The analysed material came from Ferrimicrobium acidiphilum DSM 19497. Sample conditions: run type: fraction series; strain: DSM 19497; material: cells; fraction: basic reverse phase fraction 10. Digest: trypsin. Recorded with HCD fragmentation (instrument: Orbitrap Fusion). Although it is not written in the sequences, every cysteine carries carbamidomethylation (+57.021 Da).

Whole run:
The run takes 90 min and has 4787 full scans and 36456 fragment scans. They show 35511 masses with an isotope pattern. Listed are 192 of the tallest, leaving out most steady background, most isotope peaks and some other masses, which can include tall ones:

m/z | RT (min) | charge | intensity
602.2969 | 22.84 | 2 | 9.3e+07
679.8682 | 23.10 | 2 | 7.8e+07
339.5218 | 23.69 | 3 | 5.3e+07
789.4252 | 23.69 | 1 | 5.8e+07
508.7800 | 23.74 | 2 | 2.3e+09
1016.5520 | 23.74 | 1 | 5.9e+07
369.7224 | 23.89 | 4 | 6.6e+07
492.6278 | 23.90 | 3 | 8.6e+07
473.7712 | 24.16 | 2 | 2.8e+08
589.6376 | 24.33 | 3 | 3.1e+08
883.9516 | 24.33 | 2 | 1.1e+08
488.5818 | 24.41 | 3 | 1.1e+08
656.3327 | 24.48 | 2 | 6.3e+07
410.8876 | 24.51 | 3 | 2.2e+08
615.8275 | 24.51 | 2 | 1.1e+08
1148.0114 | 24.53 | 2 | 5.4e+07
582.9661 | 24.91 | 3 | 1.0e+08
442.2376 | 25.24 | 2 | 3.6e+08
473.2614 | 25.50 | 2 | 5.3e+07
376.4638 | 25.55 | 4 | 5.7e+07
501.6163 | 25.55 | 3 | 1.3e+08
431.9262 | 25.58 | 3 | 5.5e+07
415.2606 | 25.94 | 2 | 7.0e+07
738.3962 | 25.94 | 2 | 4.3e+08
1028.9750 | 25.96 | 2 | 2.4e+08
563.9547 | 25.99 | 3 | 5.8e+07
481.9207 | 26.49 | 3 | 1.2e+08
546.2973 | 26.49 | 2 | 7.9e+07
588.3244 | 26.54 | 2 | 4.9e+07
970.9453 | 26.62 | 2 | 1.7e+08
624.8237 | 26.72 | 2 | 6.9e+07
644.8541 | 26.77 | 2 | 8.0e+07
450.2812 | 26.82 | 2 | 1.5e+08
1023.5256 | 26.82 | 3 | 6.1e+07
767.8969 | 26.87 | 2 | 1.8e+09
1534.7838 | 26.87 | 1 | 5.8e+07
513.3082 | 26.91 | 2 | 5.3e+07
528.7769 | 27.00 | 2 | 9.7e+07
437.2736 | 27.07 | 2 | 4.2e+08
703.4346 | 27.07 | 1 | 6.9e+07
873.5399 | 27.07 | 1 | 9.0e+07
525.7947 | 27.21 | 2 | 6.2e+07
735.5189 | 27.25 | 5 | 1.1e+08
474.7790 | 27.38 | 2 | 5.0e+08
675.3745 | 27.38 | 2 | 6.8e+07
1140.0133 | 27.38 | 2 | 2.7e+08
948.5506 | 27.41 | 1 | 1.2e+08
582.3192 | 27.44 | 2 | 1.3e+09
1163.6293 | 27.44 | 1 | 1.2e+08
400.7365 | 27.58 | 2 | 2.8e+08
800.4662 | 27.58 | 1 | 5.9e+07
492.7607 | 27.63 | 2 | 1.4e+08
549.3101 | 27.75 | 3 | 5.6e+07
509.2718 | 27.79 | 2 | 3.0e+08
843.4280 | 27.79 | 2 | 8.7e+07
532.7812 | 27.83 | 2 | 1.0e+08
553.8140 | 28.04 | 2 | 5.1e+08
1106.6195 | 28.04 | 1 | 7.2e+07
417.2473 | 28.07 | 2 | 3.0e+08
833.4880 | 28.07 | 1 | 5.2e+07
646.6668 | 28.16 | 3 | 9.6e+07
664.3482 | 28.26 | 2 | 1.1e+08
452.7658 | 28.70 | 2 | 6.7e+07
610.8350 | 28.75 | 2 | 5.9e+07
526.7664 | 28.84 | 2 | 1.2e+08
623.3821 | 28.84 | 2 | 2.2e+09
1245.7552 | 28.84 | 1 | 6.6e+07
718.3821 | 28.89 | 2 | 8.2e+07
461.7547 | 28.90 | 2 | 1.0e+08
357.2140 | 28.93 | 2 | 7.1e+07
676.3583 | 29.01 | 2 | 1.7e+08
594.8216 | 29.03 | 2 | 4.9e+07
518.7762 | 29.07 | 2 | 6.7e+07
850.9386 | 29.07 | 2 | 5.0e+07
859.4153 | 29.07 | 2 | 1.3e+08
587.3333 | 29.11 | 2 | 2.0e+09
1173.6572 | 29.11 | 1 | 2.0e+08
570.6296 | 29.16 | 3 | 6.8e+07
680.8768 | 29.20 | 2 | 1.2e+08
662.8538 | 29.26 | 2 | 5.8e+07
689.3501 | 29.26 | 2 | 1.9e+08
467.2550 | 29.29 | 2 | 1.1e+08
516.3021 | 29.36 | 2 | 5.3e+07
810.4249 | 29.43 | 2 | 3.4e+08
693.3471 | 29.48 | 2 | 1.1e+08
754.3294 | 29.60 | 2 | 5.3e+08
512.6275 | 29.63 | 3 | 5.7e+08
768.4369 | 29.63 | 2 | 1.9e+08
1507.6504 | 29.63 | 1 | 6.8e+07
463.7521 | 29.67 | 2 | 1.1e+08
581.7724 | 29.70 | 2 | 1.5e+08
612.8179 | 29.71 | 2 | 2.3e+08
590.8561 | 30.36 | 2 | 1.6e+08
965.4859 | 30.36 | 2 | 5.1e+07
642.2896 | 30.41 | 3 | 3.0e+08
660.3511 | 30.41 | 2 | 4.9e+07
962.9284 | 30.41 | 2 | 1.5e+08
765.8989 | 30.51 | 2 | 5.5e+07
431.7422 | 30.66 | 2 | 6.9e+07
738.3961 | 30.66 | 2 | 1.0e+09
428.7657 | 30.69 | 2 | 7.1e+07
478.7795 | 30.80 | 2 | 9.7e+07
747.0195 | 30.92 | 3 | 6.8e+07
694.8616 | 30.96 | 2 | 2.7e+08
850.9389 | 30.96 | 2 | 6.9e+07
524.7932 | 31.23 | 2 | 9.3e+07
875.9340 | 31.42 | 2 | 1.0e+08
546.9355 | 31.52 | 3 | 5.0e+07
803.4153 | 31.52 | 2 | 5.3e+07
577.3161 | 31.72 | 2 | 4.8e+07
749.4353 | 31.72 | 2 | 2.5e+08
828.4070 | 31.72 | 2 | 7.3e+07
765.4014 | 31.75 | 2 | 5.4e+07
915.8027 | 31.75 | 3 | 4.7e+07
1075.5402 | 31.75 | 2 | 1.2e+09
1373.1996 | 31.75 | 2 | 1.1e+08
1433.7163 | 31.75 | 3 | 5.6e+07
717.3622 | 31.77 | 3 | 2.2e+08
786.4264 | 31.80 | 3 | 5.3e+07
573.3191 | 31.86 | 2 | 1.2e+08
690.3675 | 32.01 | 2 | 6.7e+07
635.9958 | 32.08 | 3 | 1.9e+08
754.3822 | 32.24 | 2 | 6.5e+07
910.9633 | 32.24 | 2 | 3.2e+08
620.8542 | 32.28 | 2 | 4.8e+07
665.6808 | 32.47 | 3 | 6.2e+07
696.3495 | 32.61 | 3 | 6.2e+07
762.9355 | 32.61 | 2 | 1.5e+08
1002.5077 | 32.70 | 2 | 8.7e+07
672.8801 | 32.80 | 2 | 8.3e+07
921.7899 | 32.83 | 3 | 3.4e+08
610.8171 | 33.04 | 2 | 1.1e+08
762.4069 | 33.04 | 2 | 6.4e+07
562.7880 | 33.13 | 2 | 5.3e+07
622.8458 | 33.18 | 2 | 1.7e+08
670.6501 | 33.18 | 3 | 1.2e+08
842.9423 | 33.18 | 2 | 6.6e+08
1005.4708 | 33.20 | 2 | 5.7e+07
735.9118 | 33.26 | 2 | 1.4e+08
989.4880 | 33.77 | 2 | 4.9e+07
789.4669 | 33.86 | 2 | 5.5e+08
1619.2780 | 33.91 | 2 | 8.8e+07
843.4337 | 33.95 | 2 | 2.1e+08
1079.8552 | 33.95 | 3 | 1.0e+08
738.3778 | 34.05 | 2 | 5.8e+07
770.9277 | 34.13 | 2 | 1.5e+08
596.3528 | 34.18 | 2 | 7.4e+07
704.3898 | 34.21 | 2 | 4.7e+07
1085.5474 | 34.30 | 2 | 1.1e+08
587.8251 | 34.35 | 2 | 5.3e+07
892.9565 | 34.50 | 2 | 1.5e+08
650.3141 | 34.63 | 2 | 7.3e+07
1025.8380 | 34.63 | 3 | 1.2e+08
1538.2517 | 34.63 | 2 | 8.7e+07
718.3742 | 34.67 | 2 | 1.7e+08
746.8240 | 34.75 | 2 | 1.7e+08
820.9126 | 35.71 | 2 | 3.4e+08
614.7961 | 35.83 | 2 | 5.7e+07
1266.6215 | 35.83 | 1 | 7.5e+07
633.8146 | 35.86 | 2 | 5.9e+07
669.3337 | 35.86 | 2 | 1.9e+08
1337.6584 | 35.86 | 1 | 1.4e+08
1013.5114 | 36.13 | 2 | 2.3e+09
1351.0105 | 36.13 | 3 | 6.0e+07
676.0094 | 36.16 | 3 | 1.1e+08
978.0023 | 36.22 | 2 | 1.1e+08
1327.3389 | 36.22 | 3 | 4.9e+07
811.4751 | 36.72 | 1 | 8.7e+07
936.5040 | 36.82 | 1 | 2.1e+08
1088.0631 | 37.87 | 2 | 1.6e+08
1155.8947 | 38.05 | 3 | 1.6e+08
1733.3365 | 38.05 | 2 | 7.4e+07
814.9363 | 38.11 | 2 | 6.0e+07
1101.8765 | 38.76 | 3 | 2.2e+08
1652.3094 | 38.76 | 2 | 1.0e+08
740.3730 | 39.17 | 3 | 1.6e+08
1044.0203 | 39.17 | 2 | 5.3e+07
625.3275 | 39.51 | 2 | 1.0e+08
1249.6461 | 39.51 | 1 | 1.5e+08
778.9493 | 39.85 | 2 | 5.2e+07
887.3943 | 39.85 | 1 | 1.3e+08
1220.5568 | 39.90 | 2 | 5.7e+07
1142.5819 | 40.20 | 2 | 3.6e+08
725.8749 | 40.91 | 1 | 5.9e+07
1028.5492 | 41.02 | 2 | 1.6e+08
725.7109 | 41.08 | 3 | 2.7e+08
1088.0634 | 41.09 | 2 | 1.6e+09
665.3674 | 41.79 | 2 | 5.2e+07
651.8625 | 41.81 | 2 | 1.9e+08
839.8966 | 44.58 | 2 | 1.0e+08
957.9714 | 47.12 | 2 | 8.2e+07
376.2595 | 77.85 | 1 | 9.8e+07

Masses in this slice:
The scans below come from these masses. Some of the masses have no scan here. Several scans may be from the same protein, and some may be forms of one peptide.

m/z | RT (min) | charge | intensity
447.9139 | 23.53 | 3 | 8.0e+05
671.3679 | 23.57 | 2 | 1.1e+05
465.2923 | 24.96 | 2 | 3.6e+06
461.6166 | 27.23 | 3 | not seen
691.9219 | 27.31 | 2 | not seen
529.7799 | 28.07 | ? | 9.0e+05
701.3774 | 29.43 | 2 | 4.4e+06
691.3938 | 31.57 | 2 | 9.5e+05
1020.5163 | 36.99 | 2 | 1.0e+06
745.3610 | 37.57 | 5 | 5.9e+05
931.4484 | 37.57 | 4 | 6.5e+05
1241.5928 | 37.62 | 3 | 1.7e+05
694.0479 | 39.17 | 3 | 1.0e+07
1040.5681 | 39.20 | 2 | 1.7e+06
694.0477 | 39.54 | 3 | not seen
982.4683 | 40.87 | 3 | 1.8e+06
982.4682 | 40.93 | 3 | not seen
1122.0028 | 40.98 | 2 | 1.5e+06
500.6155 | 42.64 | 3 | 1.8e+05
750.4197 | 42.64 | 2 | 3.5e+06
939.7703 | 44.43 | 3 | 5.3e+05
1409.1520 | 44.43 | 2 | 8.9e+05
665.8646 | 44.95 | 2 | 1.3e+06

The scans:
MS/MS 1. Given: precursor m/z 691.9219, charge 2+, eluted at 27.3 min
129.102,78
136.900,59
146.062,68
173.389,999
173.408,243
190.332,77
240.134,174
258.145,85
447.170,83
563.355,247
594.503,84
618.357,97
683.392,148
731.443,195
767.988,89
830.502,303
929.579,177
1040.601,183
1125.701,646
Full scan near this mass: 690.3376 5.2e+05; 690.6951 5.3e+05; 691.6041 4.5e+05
Possible sequences:
1. KEPVVVITTGALR [90%]
From: Protease HtpX (htpX, A0A0D8FXM4)
Peak annotations: y6 at 618.357; y7 +I at 731.443; y8 +V at 830.502; y9 +V at 929.579; y11 +PV at 1125.701; y11++ at 563.355; b2 +KE at 258.145; b2-H2O at 240.134

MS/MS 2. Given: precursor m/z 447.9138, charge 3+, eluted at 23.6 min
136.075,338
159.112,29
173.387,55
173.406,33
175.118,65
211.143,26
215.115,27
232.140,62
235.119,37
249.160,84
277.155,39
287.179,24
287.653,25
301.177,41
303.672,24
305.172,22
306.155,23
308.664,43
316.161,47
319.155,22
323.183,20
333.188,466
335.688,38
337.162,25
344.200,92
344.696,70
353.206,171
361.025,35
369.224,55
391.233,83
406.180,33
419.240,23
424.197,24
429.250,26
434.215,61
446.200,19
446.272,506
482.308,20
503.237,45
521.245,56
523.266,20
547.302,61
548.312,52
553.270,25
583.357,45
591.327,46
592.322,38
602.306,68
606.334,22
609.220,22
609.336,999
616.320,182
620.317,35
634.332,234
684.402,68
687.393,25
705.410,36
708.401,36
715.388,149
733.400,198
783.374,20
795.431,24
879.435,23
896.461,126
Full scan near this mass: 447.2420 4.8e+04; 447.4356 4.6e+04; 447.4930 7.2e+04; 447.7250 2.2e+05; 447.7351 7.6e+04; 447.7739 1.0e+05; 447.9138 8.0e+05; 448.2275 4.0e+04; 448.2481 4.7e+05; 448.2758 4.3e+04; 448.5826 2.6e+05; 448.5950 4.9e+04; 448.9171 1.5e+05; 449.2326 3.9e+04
Possible sequences:
1. LPHAQSVYLTGR [99%]
From: Antiseptic resistance protein (qacA2, A0A0D8FS10)
Peak annotations: y1 +R at 175.118; y2 +G at 232.140; y3 +T at 333.188; y4 +L at 446.272; y5 +Y at 609.336; y5++ at 305.172; y6 +V at 708.401; y7 +S at 795.431; b2 +LP at 211.143; b4 +HA at 419.240; b5 +Q at 547.302; b6 +S at 634.332; b7 +V at 733.400; b8 +Y at 896.461; y2-NH3 at 215.115; y3-NH3 at 316.161; y4-NH3 at 429.250; y5-H2O at 591.327; b6-H2O at 616.320; b6-H2O++ at 308.664; b7-H2O at 715.388; b8-NH3 at 879.435; a6 at 606.334; int PH at 235.119; int YL-CO at 249.160; int YL at 277.155; int PHA at 306.155; int HAQ at 337.162; int HAQS at 424.197; int PHAQ at 434.215; int PHAQS at 521.245; int PHAQSV at 620.317; immonium Y at 136.075

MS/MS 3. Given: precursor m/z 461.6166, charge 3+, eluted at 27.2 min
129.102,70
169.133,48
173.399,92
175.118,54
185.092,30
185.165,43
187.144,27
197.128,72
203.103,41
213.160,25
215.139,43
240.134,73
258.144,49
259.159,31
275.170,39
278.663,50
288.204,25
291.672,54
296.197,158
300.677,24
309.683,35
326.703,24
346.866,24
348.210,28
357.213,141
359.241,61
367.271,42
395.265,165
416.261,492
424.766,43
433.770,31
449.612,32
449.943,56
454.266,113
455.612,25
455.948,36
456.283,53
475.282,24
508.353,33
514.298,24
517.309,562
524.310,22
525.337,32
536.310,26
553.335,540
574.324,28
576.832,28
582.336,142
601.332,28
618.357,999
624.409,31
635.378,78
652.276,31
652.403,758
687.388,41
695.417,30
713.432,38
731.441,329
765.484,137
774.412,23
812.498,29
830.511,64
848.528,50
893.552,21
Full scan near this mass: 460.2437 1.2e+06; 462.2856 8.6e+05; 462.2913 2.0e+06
The same neutral mass as scan 1, at another charge and at about the same time. Shared peaks include that scan's b2, y6, y7 and y8.
Possible sequences:
1. KEPVVVITTGALR [99%]
From: Protease HtpX (htpX, A0A0D8FXM4)
Peak annotations: y1 +R at 175.118; y2 +L at 288.204; y3 +A at 359.241; y4 +G at 416.261; y5 +T at 517.309; y5++ at 259.159; y6 +T at 618.357; y6++ at 309.683; y7 +I at 731.441; y8 +V at 830.511; b2 +KE at 258.144; b4 +PV at 454.266; b5 +V at 553.335; b6 +V at 652.403; b6++ at 326.703; b7 +I at 765.484; b8++ +T at 433.770; y6-NH3 at 601.332; y6-H2O++ at 300.677; y7-H2O at 713.432; y8-H2O at 812.498; y9-H2O++ at 456.283; b2-H2O at 240.134; b5-NH3 at 536.310; b6-NH3 at 635.378; b8-H2O at 848.528; b8-H2O++ at 424.766; a5 at 525.337; a6 at 624.409; p-H2O+++ at 455.612; p-NH3+++ at 455.948; int PV-CO at 169.133; int TT-H2O at 185.092; int VI-CO at 185.165; int IT-CO at 187.144; int PV at 197.128; int TT at 203.103; int VI at 213.160; int IT at 215.139; int PVV at 296.197; int PVVV at 395.265; int PVVVI at 508.353

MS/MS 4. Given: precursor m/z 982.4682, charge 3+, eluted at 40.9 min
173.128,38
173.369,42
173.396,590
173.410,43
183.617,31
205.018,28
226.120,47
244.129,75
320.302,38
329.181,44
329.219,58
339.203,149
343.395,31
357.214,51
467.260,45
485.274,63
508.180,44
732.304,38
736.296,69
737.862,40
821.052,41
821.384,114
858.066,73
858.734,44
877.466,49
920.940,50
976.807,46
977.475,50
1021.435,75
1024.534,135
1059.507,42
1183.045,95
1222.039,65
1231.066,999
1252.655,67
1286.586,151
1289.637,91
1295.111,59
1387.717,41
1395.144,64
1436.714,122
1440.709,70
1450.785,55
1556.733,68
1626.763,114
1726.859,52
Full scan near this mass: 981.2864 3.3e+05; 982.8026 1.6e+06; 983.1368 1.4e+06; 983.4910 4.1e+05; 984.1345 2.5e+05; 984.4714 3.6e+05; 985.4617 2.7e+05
Possible sequences:
1. GVSLQPSCYLDVADGMEVFTESDAVKK [90%]
From: NADH-quinone oxidoreductase (nqo3, A0A0D8FYQ4)
Peak annotations: y8 at 877.466; y9 +F at 1024.534; y11 +EV at 1252.655; y13 +GM at 1440.709; y15 +AD at 1626.763; y17++ +DV at 920.940; y18++ +L at 977.475; y22++ at 1231.066; y23++ +Q at 1295.111; y25++ +SL at 1395.144; b3 +GVS at 244.129; b4 +L at 357.214; b5 +Q at 485.274; y23-NH3++ at 1286.586; b3-H2O at 226.120; b4-H2O at 339.203; b5-H2O at 467.260; a4 at 329.219; p-NH3+++ at 976.807; int SLQ at 329.181; int PSCYLD at 736.296

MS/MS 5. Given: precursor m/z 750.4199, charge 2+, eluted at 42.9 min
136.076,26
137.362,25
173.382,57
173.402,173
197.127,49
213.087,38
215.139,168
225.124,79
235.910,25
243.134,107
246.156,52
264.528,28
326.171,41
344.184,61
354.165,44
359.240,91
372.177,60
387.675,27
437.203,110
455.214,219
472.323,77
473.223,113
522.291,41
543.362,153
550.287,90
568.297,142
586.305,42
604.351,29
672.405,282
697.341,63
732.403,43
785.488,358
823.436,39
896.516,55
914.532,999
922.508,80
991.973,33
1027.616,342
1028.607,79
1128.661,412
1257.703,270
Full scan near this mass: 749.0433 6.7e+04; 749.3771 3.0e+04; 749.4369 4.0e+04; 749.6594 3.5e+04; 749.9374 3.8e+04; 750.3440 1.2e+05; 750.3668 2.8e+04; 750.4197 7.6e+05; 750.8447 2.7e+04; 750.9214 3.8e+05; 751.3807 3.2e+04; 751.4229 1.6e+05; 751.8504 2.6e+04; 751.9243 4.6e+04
Possible sequences:
1. ELETIELEALLAR [99%]
From: Protease HtpX (htpX, A0A0D8FXM4)
Peak annotations: y2 +AR at 246.156; y3 +L at 359.240; y4 +L at 472.323; y5 +A at 543.362; y6 +E at 672.405; y7 +L at 785.488; y8 +E at 914.532; y9 +I at 1027.616; y10 +T at 1128.661; y11 +E at 1257.703; b2 +EL at 243.134; b3 +E at 372.177; b4 +T at 473.223; b5 +I at 586.305; y8-H2O at 896.516; b2-H2O at 225.124; b3-H2O at 354.165; b4-H2O at 455.214; b5-H2O at 568.297; b6-H2O at 697.341; a2 at 215.139; a3 at 344.184

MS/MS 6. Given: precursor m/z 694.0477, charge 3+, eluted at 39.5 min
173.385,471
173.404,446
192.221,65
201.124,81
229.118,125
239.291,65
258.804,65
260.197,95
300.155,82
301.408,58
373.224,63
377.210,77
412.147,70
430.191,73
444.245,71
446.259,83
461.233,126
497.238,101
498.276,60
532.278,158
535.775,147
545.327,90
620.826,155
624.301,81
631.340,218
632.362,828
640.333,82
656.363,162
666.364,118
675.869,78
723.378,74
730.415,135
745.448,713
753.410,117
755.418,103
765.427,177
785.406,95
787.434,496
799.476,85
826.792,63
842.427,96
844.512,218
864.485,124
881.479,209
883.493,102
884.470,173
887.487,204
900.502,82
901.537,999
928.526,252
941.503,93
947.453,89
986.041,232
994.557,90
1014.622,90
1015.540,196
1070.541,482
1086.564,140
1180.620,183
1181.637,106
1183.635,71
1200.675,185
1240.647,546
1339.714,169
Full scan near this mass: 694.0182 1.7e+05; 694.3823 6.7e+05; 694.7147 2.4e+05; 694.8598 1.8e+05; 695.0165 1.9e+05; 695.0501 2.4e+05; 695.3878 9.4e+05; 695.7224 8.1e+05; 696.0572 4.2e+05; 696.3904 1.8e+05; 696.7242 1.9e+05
Possible sequences:
1. DKDAPILQIADLGVVADAQK [99%]
From: Electron transfer flavoprotein subunit alpha (etfA, A0A0D8FSW0)
Peak annotations: y4 at 461.233; y5 +A at 532.278; y6 +V at 631.340; y7 +V at 730.415; y8 +G at 787.434; y9 +L at 900.502; y10 +D at 1015.540; y11 +A at 1086.564; b4 at 430.191; b6 +PI at 640.333; b7 +L at 753.410; b7++ at 377.210; b8 +Q at 881.479; b9 +I at 994.557; b11 +AD at 1180.620; b13++ +LG at 675.869; y9-NH3 at 883.493; y12-H2O at 1181.637; int IAD at 300.155

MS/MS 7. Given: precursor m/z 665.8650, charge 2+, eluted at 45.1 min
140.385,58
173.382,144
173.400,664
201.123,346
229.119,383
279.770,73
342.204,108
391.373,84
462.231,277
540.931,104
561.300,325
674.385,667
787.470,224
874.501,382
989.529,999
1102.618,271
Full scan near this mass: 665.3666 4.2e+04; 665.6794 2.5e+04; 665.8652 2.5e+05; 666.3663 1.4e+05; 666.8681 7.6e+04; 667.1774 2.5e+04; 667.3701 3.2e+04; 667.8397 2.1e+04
Possible sequences:
1. DLIDSILVATDR [99%]
From: Transposase DDE domain protein (FEAC_25680, A0A0D8FRS7)
Peak annotations: y4 at 462.231; y5 +V at 561.300; y6 +L at 674.385; y7 +I at 787.470; y8 +S at 874.501; y9 +D at 989.529; y10 +I at 1102.618; b2 +DL at 229.119; b3 +I at 342.204; a2 at 201.123

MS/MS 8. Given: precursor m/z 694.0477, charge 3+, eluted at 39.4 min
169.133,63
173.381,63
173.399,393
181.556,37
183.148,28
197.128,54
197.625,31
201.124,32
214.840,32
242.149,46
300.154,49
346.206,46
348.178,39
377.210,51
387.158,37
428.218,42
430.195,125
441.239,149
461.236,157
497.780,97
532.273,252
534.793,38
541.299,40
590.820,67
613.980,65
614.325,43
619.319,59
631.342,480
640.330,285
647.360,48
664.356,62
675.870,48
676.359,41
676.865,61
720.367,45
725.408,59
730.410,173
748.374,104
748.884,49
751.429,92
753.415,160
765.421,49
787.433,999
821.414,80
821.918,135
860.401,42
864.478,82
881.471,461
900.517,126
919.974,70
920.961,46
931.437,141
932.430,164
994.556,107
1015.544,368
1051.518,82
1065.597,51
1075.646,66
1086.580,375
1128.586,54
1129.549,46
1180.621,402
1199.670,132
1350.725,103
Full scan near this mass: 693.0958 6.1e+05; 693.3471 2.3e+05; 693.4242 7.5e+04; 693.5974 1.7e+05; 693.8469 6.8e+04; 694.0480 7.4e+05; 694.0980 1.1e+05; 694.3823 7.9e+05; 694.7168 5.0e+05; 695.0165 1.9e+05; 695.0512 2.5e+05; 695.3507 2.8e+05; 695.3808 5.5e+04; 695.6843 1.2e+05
The same precursor as scan 6 and at about the same time. The peaks in common include scan 6's y4, y5, y6, y7, y8, y9, y10 and y11.
Possible sequences:
1. DKDAPILQIADLGVVADAQK [99%]
From: Electron transfer flavoprotein subunit alpha (etfA, A0A0D8FSW0)
Peak annotations: y3 +AQK at 346.206; y4 +D at 461.236; y5 +A at 532.273; y6 +V at 631.342; y7 +V at 730.410; y8 +G at 787.433; y9 +L at 900.517; y10 +D at 1015.544; y11 +A at 1086.580; y12 +I at 1199.670; y13++ +Q at 664.356; b4 at 430.195; b6 +PI at 640.330; b7 +L at 753.415; b7++ at 377.210; b8 +Q at 881.471; b8++ at 441.239; b9 +I at 994.556; b9++ at 497.780; b10 +A at 1065.597; b11 +D at 1180.621; b11++ at 590.820; b12++ +L at 647.360; b13 +G at 1350.725; b13++ at 675.870; b14++ +V at 725.408; y11-H2O++ at 534.793; int LQ at 242.149; int IAD at 300.154

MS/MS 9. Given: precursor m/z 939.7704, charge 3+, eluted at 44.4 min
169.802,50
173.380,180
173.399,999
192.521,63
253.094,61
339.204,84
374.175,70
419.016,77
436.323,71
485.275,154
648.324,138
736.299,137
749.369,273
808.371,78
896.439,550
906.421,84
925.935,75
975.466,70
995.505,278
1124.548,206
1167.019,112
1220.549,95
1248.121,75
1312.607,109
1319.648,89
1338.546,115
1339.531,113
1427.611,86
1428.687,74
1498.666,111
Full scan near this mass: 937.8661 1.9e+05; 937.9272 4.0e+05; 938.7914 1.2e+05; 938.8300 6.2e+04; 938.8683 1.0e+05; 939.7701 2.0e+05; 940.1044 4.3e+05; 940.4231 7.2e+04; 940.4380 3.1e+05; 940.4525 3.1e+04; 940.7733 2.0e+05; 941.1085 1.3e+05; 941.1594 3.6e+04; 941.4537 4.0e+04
Relative to scan 4, the neutral mass is about 128.09 Da lighter. Recurring here: that scan's b5. Moved by the same mass: that scan's y8 to 749.369 (y7 here), y9 to 896.439 (y8 here), y11 to 1124.548 (y10 here), y13 to 1312.607 (y12 here), y15 to 1498.666 (y14 here).
Possible sequences:
1. GVSLQPSCYLDVADGMEVFTESDAVK [90%]
From: NADH-quinone oxidoreductase (nqo3, A0A0D8FYQ4)
Peak annotations: y6 at 648.324; y7 +T at 749.369; y8 +F at 896.439; y9 +V at 995.505; y10 +E at 1124.548; y12 +GM at 1312.607; y13 +D at 1427.611; y14 +A at 1498.666; y21++ at 1167.019; b5 at 485.275; b11 at 1220.549; b12 +V at 1319.648; b4-H2O at 339.204; int PSCYLD at 736.299

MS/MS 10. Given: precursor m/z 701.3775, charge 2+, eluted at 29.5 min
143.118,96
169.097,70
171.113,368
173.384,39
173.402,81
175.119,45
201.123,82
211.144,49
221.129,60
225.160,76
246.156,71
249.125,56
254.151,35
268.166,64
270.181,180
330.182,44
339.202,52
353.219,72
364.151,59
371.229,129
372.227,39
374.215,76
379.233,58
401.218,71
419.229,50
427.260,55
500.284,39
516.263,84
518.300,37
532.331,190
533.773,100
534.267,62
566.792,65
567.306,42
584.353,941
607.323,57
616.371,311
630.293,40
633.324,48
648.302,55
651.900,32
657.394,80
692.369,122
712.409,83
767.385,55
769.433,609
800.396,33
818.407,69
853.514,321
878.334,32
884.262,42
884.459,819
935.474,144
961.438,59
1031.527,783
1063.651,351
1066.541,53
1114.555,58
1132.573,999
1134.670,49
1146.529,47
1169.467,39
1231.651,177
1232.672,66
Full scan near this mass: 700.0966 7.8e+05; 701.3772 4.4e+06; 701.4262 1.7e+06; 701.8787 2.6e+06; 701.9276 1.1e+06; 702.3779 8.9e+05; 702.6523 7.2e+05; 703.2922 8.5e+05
Possible sequences:
1. VAVTFDGQPLQAR [99%]
From: NADH-quinone oxidoreductase (nqo3, A0A0D8FYQ4)
Peak annotations: y1 +R at 175.119; y2 +A at 246.156; y3 +Q at 374.215; y5 +PL at 584.353; y6 +Q at 712.409; y7 +G at 769.433; y8 +D at 884.459; y9 +F at 1031.527; y9++ at 516.263; y10 +T at 1132.573; y10++ at 566.792; y11 +V at 1231.651; b2 +VA at 171.113; b3 +V at 270.181; b4 +T at 371.229; b5 +F at 518.300; b6 +D at 633.324; b8 +GQ at 818.407; y11-H2O++ at 607.323; b4-H2O at 353.219; b5-H2O at 500.284; b8-H2O at 800.396; a2 at 143.118; p-H2O++ at 692.369; int VT at 201.123; int PL at 211.144; int TF-CO at 221.129; int TF at 249.125; int QPL at 339.202; int TFD at 364.151; int AVTF at 419.229

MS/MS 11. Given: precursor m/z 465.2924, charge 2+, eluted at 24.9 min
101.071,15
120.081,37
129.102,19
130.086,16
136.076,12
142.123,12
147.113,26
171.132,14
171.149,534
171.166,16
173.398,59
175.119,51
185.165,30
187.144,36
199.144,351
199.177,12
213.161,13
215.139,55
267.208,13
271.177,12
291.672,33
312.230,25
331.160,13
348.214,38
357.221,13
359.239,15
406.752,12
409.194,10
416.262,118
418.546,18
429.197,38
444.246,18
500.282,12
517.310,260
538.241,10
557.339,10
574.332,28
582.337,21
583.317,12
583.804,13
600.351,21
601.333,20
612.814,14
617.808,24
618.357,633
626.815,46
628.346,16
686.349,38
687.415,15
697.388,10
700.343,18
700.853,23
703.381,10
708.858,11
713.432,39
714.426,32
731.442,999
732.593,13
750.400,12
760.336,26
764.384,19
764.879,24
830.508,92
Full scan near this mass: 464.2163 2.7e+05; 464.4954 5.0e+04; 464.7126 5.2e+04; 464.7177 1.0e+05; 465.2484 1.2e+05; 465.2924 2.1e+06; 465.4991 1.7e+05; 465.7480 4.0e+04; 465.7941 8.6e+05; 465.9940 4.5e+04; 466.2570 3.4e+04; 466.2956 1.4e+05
Relative to scan 3, this peptide measures about 453.26 Da lighter. Shared peaks include that scan's y1, y3, y4, y5, y6, y7 and y8. Shifted by that mass: that scan's b6 to 199.144 (b2 here), b7 to 312.230 (b3 here).
Possible sequences:
1. VVITTGALR [99%]
From: Protease HtpX (htpX, A0A0D8FXM4)
Peak annotations: y1 +R at 175.119; y3 +AL at 359.239; y4 +G at 416.262; y5 +T at 517.310; y6 +T at 618.357; y7 +I at 731.442; y8 +V at 830.508; b2 +VV at 199.144; b3 +I at 312.230; y2-NH3 at 271.177; y5-NH3 at 500.282; y6-H2O at 600.351; y6-NH3 at 601.333; y7-H2O at 713.432; y7-H2O++ at 357.221; y8-H2O++ at 406.752; a2 at 171.149; int VI-CO at 185.165; int IT-CO at 187.144; int VI at 213.161; int IT at 215.139; int TTGA at 331.160

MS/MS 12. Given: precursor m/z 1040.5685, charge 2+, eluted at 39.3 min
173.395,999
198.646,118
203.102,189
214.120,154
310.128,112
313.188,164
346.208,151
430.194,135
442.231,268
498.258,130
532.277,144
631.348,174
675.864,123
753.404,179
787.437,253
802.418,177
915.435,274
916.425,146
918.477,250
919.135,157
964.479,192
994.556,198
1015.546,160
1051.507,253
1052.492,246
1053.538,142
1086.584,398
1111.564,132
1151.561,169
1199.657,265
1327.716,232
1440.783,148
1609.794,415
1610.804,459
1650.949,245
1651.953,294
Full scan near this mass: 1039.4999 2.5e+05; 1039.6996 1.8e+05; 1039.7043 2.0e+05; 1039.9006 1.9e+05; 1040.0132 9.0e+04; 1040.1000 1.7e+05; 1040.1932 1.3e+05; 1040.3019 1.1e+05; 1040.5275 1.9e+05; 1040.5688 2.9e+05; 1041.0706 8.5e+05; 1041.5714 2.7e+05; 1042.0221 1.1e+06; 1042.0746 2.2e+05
The same neutral mass as scan 6, at another charge and at about the same time. The peaks in common include scan 6's b7, b9, b13++, y5, y6, y8, y10 and y11.
Possible sequences:
1. DKDAPILQIADLGVVADAQK [99%]
From: Electron transfer flavoprotein subunit alpha (etfA, A0A0D8FSW0)
Peak annotations: y3 +AQK at 346.208; y5 +AD at 532.277; y6 +V at 631.348; y8 +GV at 787.437; y10 +DL at 1015.546; y11 +A at 1086.584; y12 +I at 1199.657; y13 +Q at 1327.716; y14 +L at 1440.783; y16 +PI at 1650.949; b4 at 430.194; b7 +PIL at 753.404; b9 +QI at 994.556; b13++ at 675.864; int QIA at 313.188; y16 M+1 at 1651.953

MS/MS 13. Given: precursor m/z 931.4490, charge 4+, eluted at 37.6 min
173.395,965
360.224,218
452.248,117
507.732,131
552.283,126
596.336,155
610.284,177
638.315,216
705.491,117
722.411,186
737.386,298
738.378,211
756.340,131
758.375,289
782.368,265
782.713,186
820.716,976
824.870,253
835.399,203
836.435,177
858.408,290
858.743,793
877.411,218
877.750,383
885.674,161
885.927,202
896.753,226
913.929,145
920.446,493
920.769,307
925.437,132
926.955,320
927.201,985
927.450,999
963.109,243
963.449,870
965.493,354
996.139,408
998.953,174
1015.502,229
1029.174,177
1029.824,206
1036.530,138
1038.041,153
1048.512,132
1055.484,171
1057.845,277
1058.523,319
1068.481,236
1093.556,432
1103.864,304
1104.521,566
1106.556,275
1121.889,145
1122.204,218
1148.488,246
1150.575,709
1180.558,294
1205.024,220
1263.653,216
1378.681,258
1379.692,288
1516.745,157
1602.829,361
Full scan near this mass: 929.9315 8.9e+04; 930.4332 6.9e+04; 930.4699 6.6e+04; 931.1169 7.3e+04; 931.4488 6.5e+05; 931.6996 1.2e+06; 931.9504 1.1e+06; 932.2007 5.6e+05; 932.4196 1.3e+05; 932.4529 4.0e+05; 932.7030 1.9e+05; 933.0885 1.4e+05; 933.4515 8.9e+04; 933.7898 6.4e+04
Possible sequences:
1. LATEHGATHSVDYEHFAELVHDLGGAEVVYDGVGK [90%]
From: Quinone oxidoreductase 1 (qorA, A0A0D8FQQ3)
Peak annotations: y4 at 360.224; y6 +YD at 638.315; y7 +V at 737.386; y9 +EV at 965.493; y10 +A at 1036.530; y11 +G at 1093.556; y12 +G at 1150.575; y13 +L at 1263.653; y14 +D at 1378.681; y15++ +H at 758.375; y20++ at 1038.041; y21++ +H at 1106.556; y23+++ +YE at 835.399; y30+++ at 1057.845; b5 at 552.283; b12++ at 610.284; b14++ +YE at 756.340; b15++ +H at 824.870; b20++ at 1104.521; b21+++ +H at 782.368; b22+++ +D at 820.716; b23+++ +L at 858.408; b24+++ +G at 877.411; b27+++ +GAE at 963.109; b28+++ +V at 996.139; b29+++ +V at 1029.174; y18-NH3++ at 920.446; p-H2O++++ at 926.955; p-NH3++++ at 927.201; b23+++ M+1 at 858.743; b24+++ M+1 at 877.750; p-NH3++++ M+1 at 927.450; y14 M+1 at 1379.692

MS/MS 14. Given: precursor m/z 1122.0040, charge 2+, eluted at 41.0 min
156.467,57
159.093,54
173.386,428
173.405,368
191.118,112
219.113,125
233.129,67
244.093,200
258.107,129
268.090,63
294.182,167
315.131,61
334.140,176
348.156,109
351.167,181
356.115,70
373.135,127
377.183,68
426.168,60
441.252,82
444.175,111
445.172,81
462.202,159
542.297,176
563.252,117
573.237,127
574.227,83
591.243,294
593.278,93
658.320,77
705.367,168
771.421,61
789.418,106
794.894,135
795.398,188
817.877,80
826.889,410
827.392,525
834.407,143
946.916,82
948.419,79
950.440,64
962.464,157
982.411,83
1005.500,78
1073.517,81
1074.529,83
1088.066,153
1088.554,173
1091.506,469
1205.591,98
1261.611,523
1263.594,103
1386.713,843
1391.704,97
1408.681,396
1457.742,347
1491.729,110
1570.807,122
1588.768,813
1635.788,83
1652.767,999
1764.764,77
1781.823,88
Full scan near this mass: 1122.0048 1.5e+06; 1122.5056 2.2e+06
Possible sequences:
1. FADQEPM[Oxidation]FGIEQEYTFFK [99%]
From: Glutamine synthetase (glnII, A0A0D8FUH5)
Peak annotations: y2 +FK at 294.182; y3 +F at 441.252; y4 +T at 542.297; y5 +Y at 705.367; y6 +E at 834.407; y7 +Q at 962.464; y8 +E at 1091.506; y10 +GI at 1261.611; y11 +F at 1408.681; y13 +PM[Oxidation] at 1652.767; y13++ at 826.889; y14 +E at 1781.823; b2 +FA at 219.113; b3 +D at 334.140; b4 +Q at 462.202; b5 +E at 591.243; y12-CH4SO at 1491.729; y13-CH4SO at 1588.768; y13-CH4SO++ at 794.894; y13-H2O++ at 817.877; y15-NH3++ at 946.916; b4-NH3 at 445.172; b5-H2O at 573.237; a2 at 191.118; int DQ at 244.093; int QE at 258.107; int ADQ at 315.131; int DQE at 373.135; int ADQE at 444.175; y13-CH4SO++ M+1 at 795.398; y13++ M+1 at 827.392

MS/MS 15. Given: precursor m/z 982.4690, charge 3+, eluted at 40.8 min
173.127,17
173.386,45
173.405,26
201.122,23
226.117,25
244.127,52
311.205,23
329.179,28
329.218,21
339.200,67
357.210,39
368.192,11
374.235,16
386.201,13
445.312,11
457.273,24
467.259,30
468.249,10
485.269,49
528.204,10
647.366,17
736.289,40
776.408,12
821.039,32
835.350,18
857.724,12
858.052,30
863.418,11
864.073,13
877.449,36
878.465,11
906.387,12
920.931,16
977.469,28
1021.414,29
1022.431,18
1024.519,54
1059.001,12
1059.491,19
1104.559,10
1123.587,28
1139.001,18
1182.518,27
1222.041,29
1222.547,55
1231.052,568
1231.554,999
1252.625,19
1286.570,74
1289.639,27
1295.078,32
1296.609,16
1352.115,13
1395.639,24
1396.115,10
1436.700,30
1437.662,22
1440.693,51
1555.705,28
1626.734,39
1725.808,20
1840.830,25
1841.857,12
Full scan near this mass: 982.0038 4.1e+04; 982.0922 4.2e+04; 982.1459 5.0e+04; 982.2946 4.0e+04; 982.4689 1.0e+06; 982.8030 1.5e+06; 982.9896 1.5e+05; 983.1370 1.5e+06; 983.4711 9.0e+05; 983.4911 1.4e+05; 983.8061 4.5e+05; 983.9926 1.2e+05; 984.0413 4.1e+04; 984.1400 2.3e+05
The same precursor as scan 4 and at about the same time. The peaks in common include scan 4's b5, y8, y9, y13, y15, y17++, y18++ and y22++.
Possible sequences:
1. GVSLQPSCYLDVADGMEVFTESDAVKK [99%]
From: NADH-quinone oxidoreductase (nqo3, A0A0D8FYQ4)
Peak annotations: y4 at 445.312; y6 +SD at 647.366; y7 +E at 776.408; y8 +T at 877.449; y9 +F at 1024.519; y10 +V at 1123.587; y11 +E at 1252.625; y13 +GM at 1440.693; y14 +D at 1555.705; y15 +A at 1626.734; y16 +V at 1725.808; y16++ at 863.418; y17 +D at 1840.830; y17++ at 920.931; y18++ +L at 977.469; y19++ +Y at 1059.001; y20++ +C at 1139.001; y21++ +S at 1182.518; y22++ +P at 1231.052; y23++ +Q at 1295.078; b3 +GVS at 244.127; b4 +L at 357.210; b5 +Q at 485.269; y22-H2O++ at 1222.041; y22-NH3++ at 1222.547; y23-NH3++ at 1286.570; b3-H2O at 226.117; b4-H2O at 339.200; b5-H2O at 467.259; b5-NH3 at 468.249; a5 at 457.273; int SL-CO at 173.127; int SL at 201.122; int SLQ at 329.179; int PSCYLD at 736.289; y22++ M+1 at 1231.554

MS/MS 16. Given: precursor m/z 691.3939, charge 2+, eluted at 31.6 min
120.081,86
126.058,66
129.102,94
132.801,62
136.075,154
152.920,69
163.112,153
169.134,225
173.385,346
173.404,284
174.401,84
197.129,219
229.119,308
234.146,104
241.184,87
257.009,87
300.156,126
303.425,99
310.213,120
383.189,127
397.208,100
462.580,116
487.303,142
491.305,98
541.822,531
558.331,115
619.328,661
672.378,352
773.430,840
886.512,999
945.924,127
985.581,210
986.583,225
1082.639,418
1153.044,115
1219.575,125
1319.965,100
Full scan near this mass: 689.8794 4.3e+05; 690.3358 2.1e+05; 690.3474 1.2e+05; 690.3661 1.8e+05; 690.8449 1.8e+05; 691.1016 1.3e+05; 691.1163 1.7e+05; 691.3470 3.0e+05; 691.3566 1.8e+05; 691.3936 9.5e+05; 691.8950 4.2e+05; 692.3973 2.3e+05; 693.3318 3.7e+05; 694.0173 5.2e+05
Possible sequences:
1. LDAPVLTNAVNVR [99%]
From: Electron transfer flavoprotein subunit alpha (etfA, A0A0D8FSW0)
Peak annotations: y4 at 487.303; y5 +A at 558.331; y6 +N at 672.378; y7 +T at 773.430; y8 +L at 886.512; y9 +V at 985.581; y10 +P at 1082.639; y10++ at 541.822; b2 +LD at 229.119; b3 +A at 300.156; b4 +P at 397.208; int PV-CO at 169.134; int PV at 197.129; int PVL at 310.213; y9 M+1 at 986.583

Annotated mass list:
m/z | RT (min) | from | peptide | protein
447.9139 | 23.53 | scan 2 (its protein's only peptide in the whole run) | LPHAQSVYLTGR | qacA2 (rests on one peptide)
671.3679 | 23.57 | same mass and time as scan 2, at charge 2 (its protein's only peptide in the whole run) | LPHAQSVYLTGR | qacA2 (rests on one peptide)
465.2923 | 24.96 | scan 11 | VVITTGALR | htpX
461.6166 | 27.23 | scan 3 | KEPVVVITTGALR | htpX
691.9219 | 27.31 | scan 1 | KEPVVVITTGALR | htpX
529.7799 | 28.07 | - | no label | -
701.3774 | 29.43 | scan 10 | VAVTFDGQPLQAR | nqo3
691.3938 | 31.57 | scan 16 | LDAPVLTNAVNVR | etfA
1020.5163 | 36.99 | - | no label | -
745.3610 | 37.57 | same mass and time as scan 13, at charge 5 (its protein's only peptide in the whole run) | LATEHGATHSVDYEHFAELVHDLGGAEVVYDGVGK | qorA (rests on one peptide)
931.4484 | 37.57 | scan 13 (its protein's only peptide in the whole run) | LATEHGATHSVDYEHFAELVHDLGGAEVVYDGVGK | qorA (rests on one peptide)
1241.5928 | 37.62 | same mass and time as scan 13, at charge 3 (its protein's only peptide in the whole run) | LATEHGATHSVDYEHFAELVHDLGGAEVVYDGVGK | qorA (rests on one peptide)
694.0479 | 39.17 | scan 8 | DKDAPILQIADLGVVADAQK | etfA
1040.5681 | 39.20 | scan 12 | DKDAPILQIADLGVVADAQK | etfA
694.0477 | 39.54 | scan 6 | DKDAPILQIADLGVVADAQK | etfA
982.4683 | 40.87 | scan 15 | GVSLQPSCYLDVADGMEVFTESDAVKK | nqo3
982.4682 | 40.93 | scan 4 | GVSLQPSCYLDVADGMEVFTESDAVKK | nqo3
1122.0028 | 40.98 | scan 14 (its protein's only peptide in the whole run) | FADQEPM[Oxidation]FGIEQEYTFFK | glnII (rests on one peptide)
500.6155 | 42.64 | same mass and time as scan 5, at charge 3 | ELETIELEALLAR | htpX
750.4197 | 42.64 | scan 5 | ELETIELEALLAR | htpX
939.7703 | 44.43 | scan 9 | GVSLQPSCYLDVADGMEVFTESDAVK | nqo3
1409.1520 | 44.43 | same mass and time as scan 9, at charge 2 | GVSLQPSCYLDVADGMEVFTESDAVK | nqo3
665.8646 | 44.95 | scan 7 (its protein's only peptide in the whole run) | DLIDSILVATDR | Transposase DDE domain protein (A0A0D8FRS7) (rests on one peptide)

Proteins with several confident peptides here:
- Scans 1, 3, 5 and 11: 3 peptides of Protease HtpX (htpX, A0A0D8FXM4). These scans cover residues 145-170 of its 278 residues.
- Scans 4, 9, 10 and 15: 3 peptides of NADH-quinone oxidoreductase (nqo3, A0A0D8FYQ4). These scans cover residues 6-18 and 61-87 of its 838 residues.
- Scans 6, 8, 12 and 16: 2 peptides of Electron transfer flavoprotein subunit alpha (etfA, A0A0D8FSW0). These scans cover residues 108-120 and 289-308 of its 323 residues.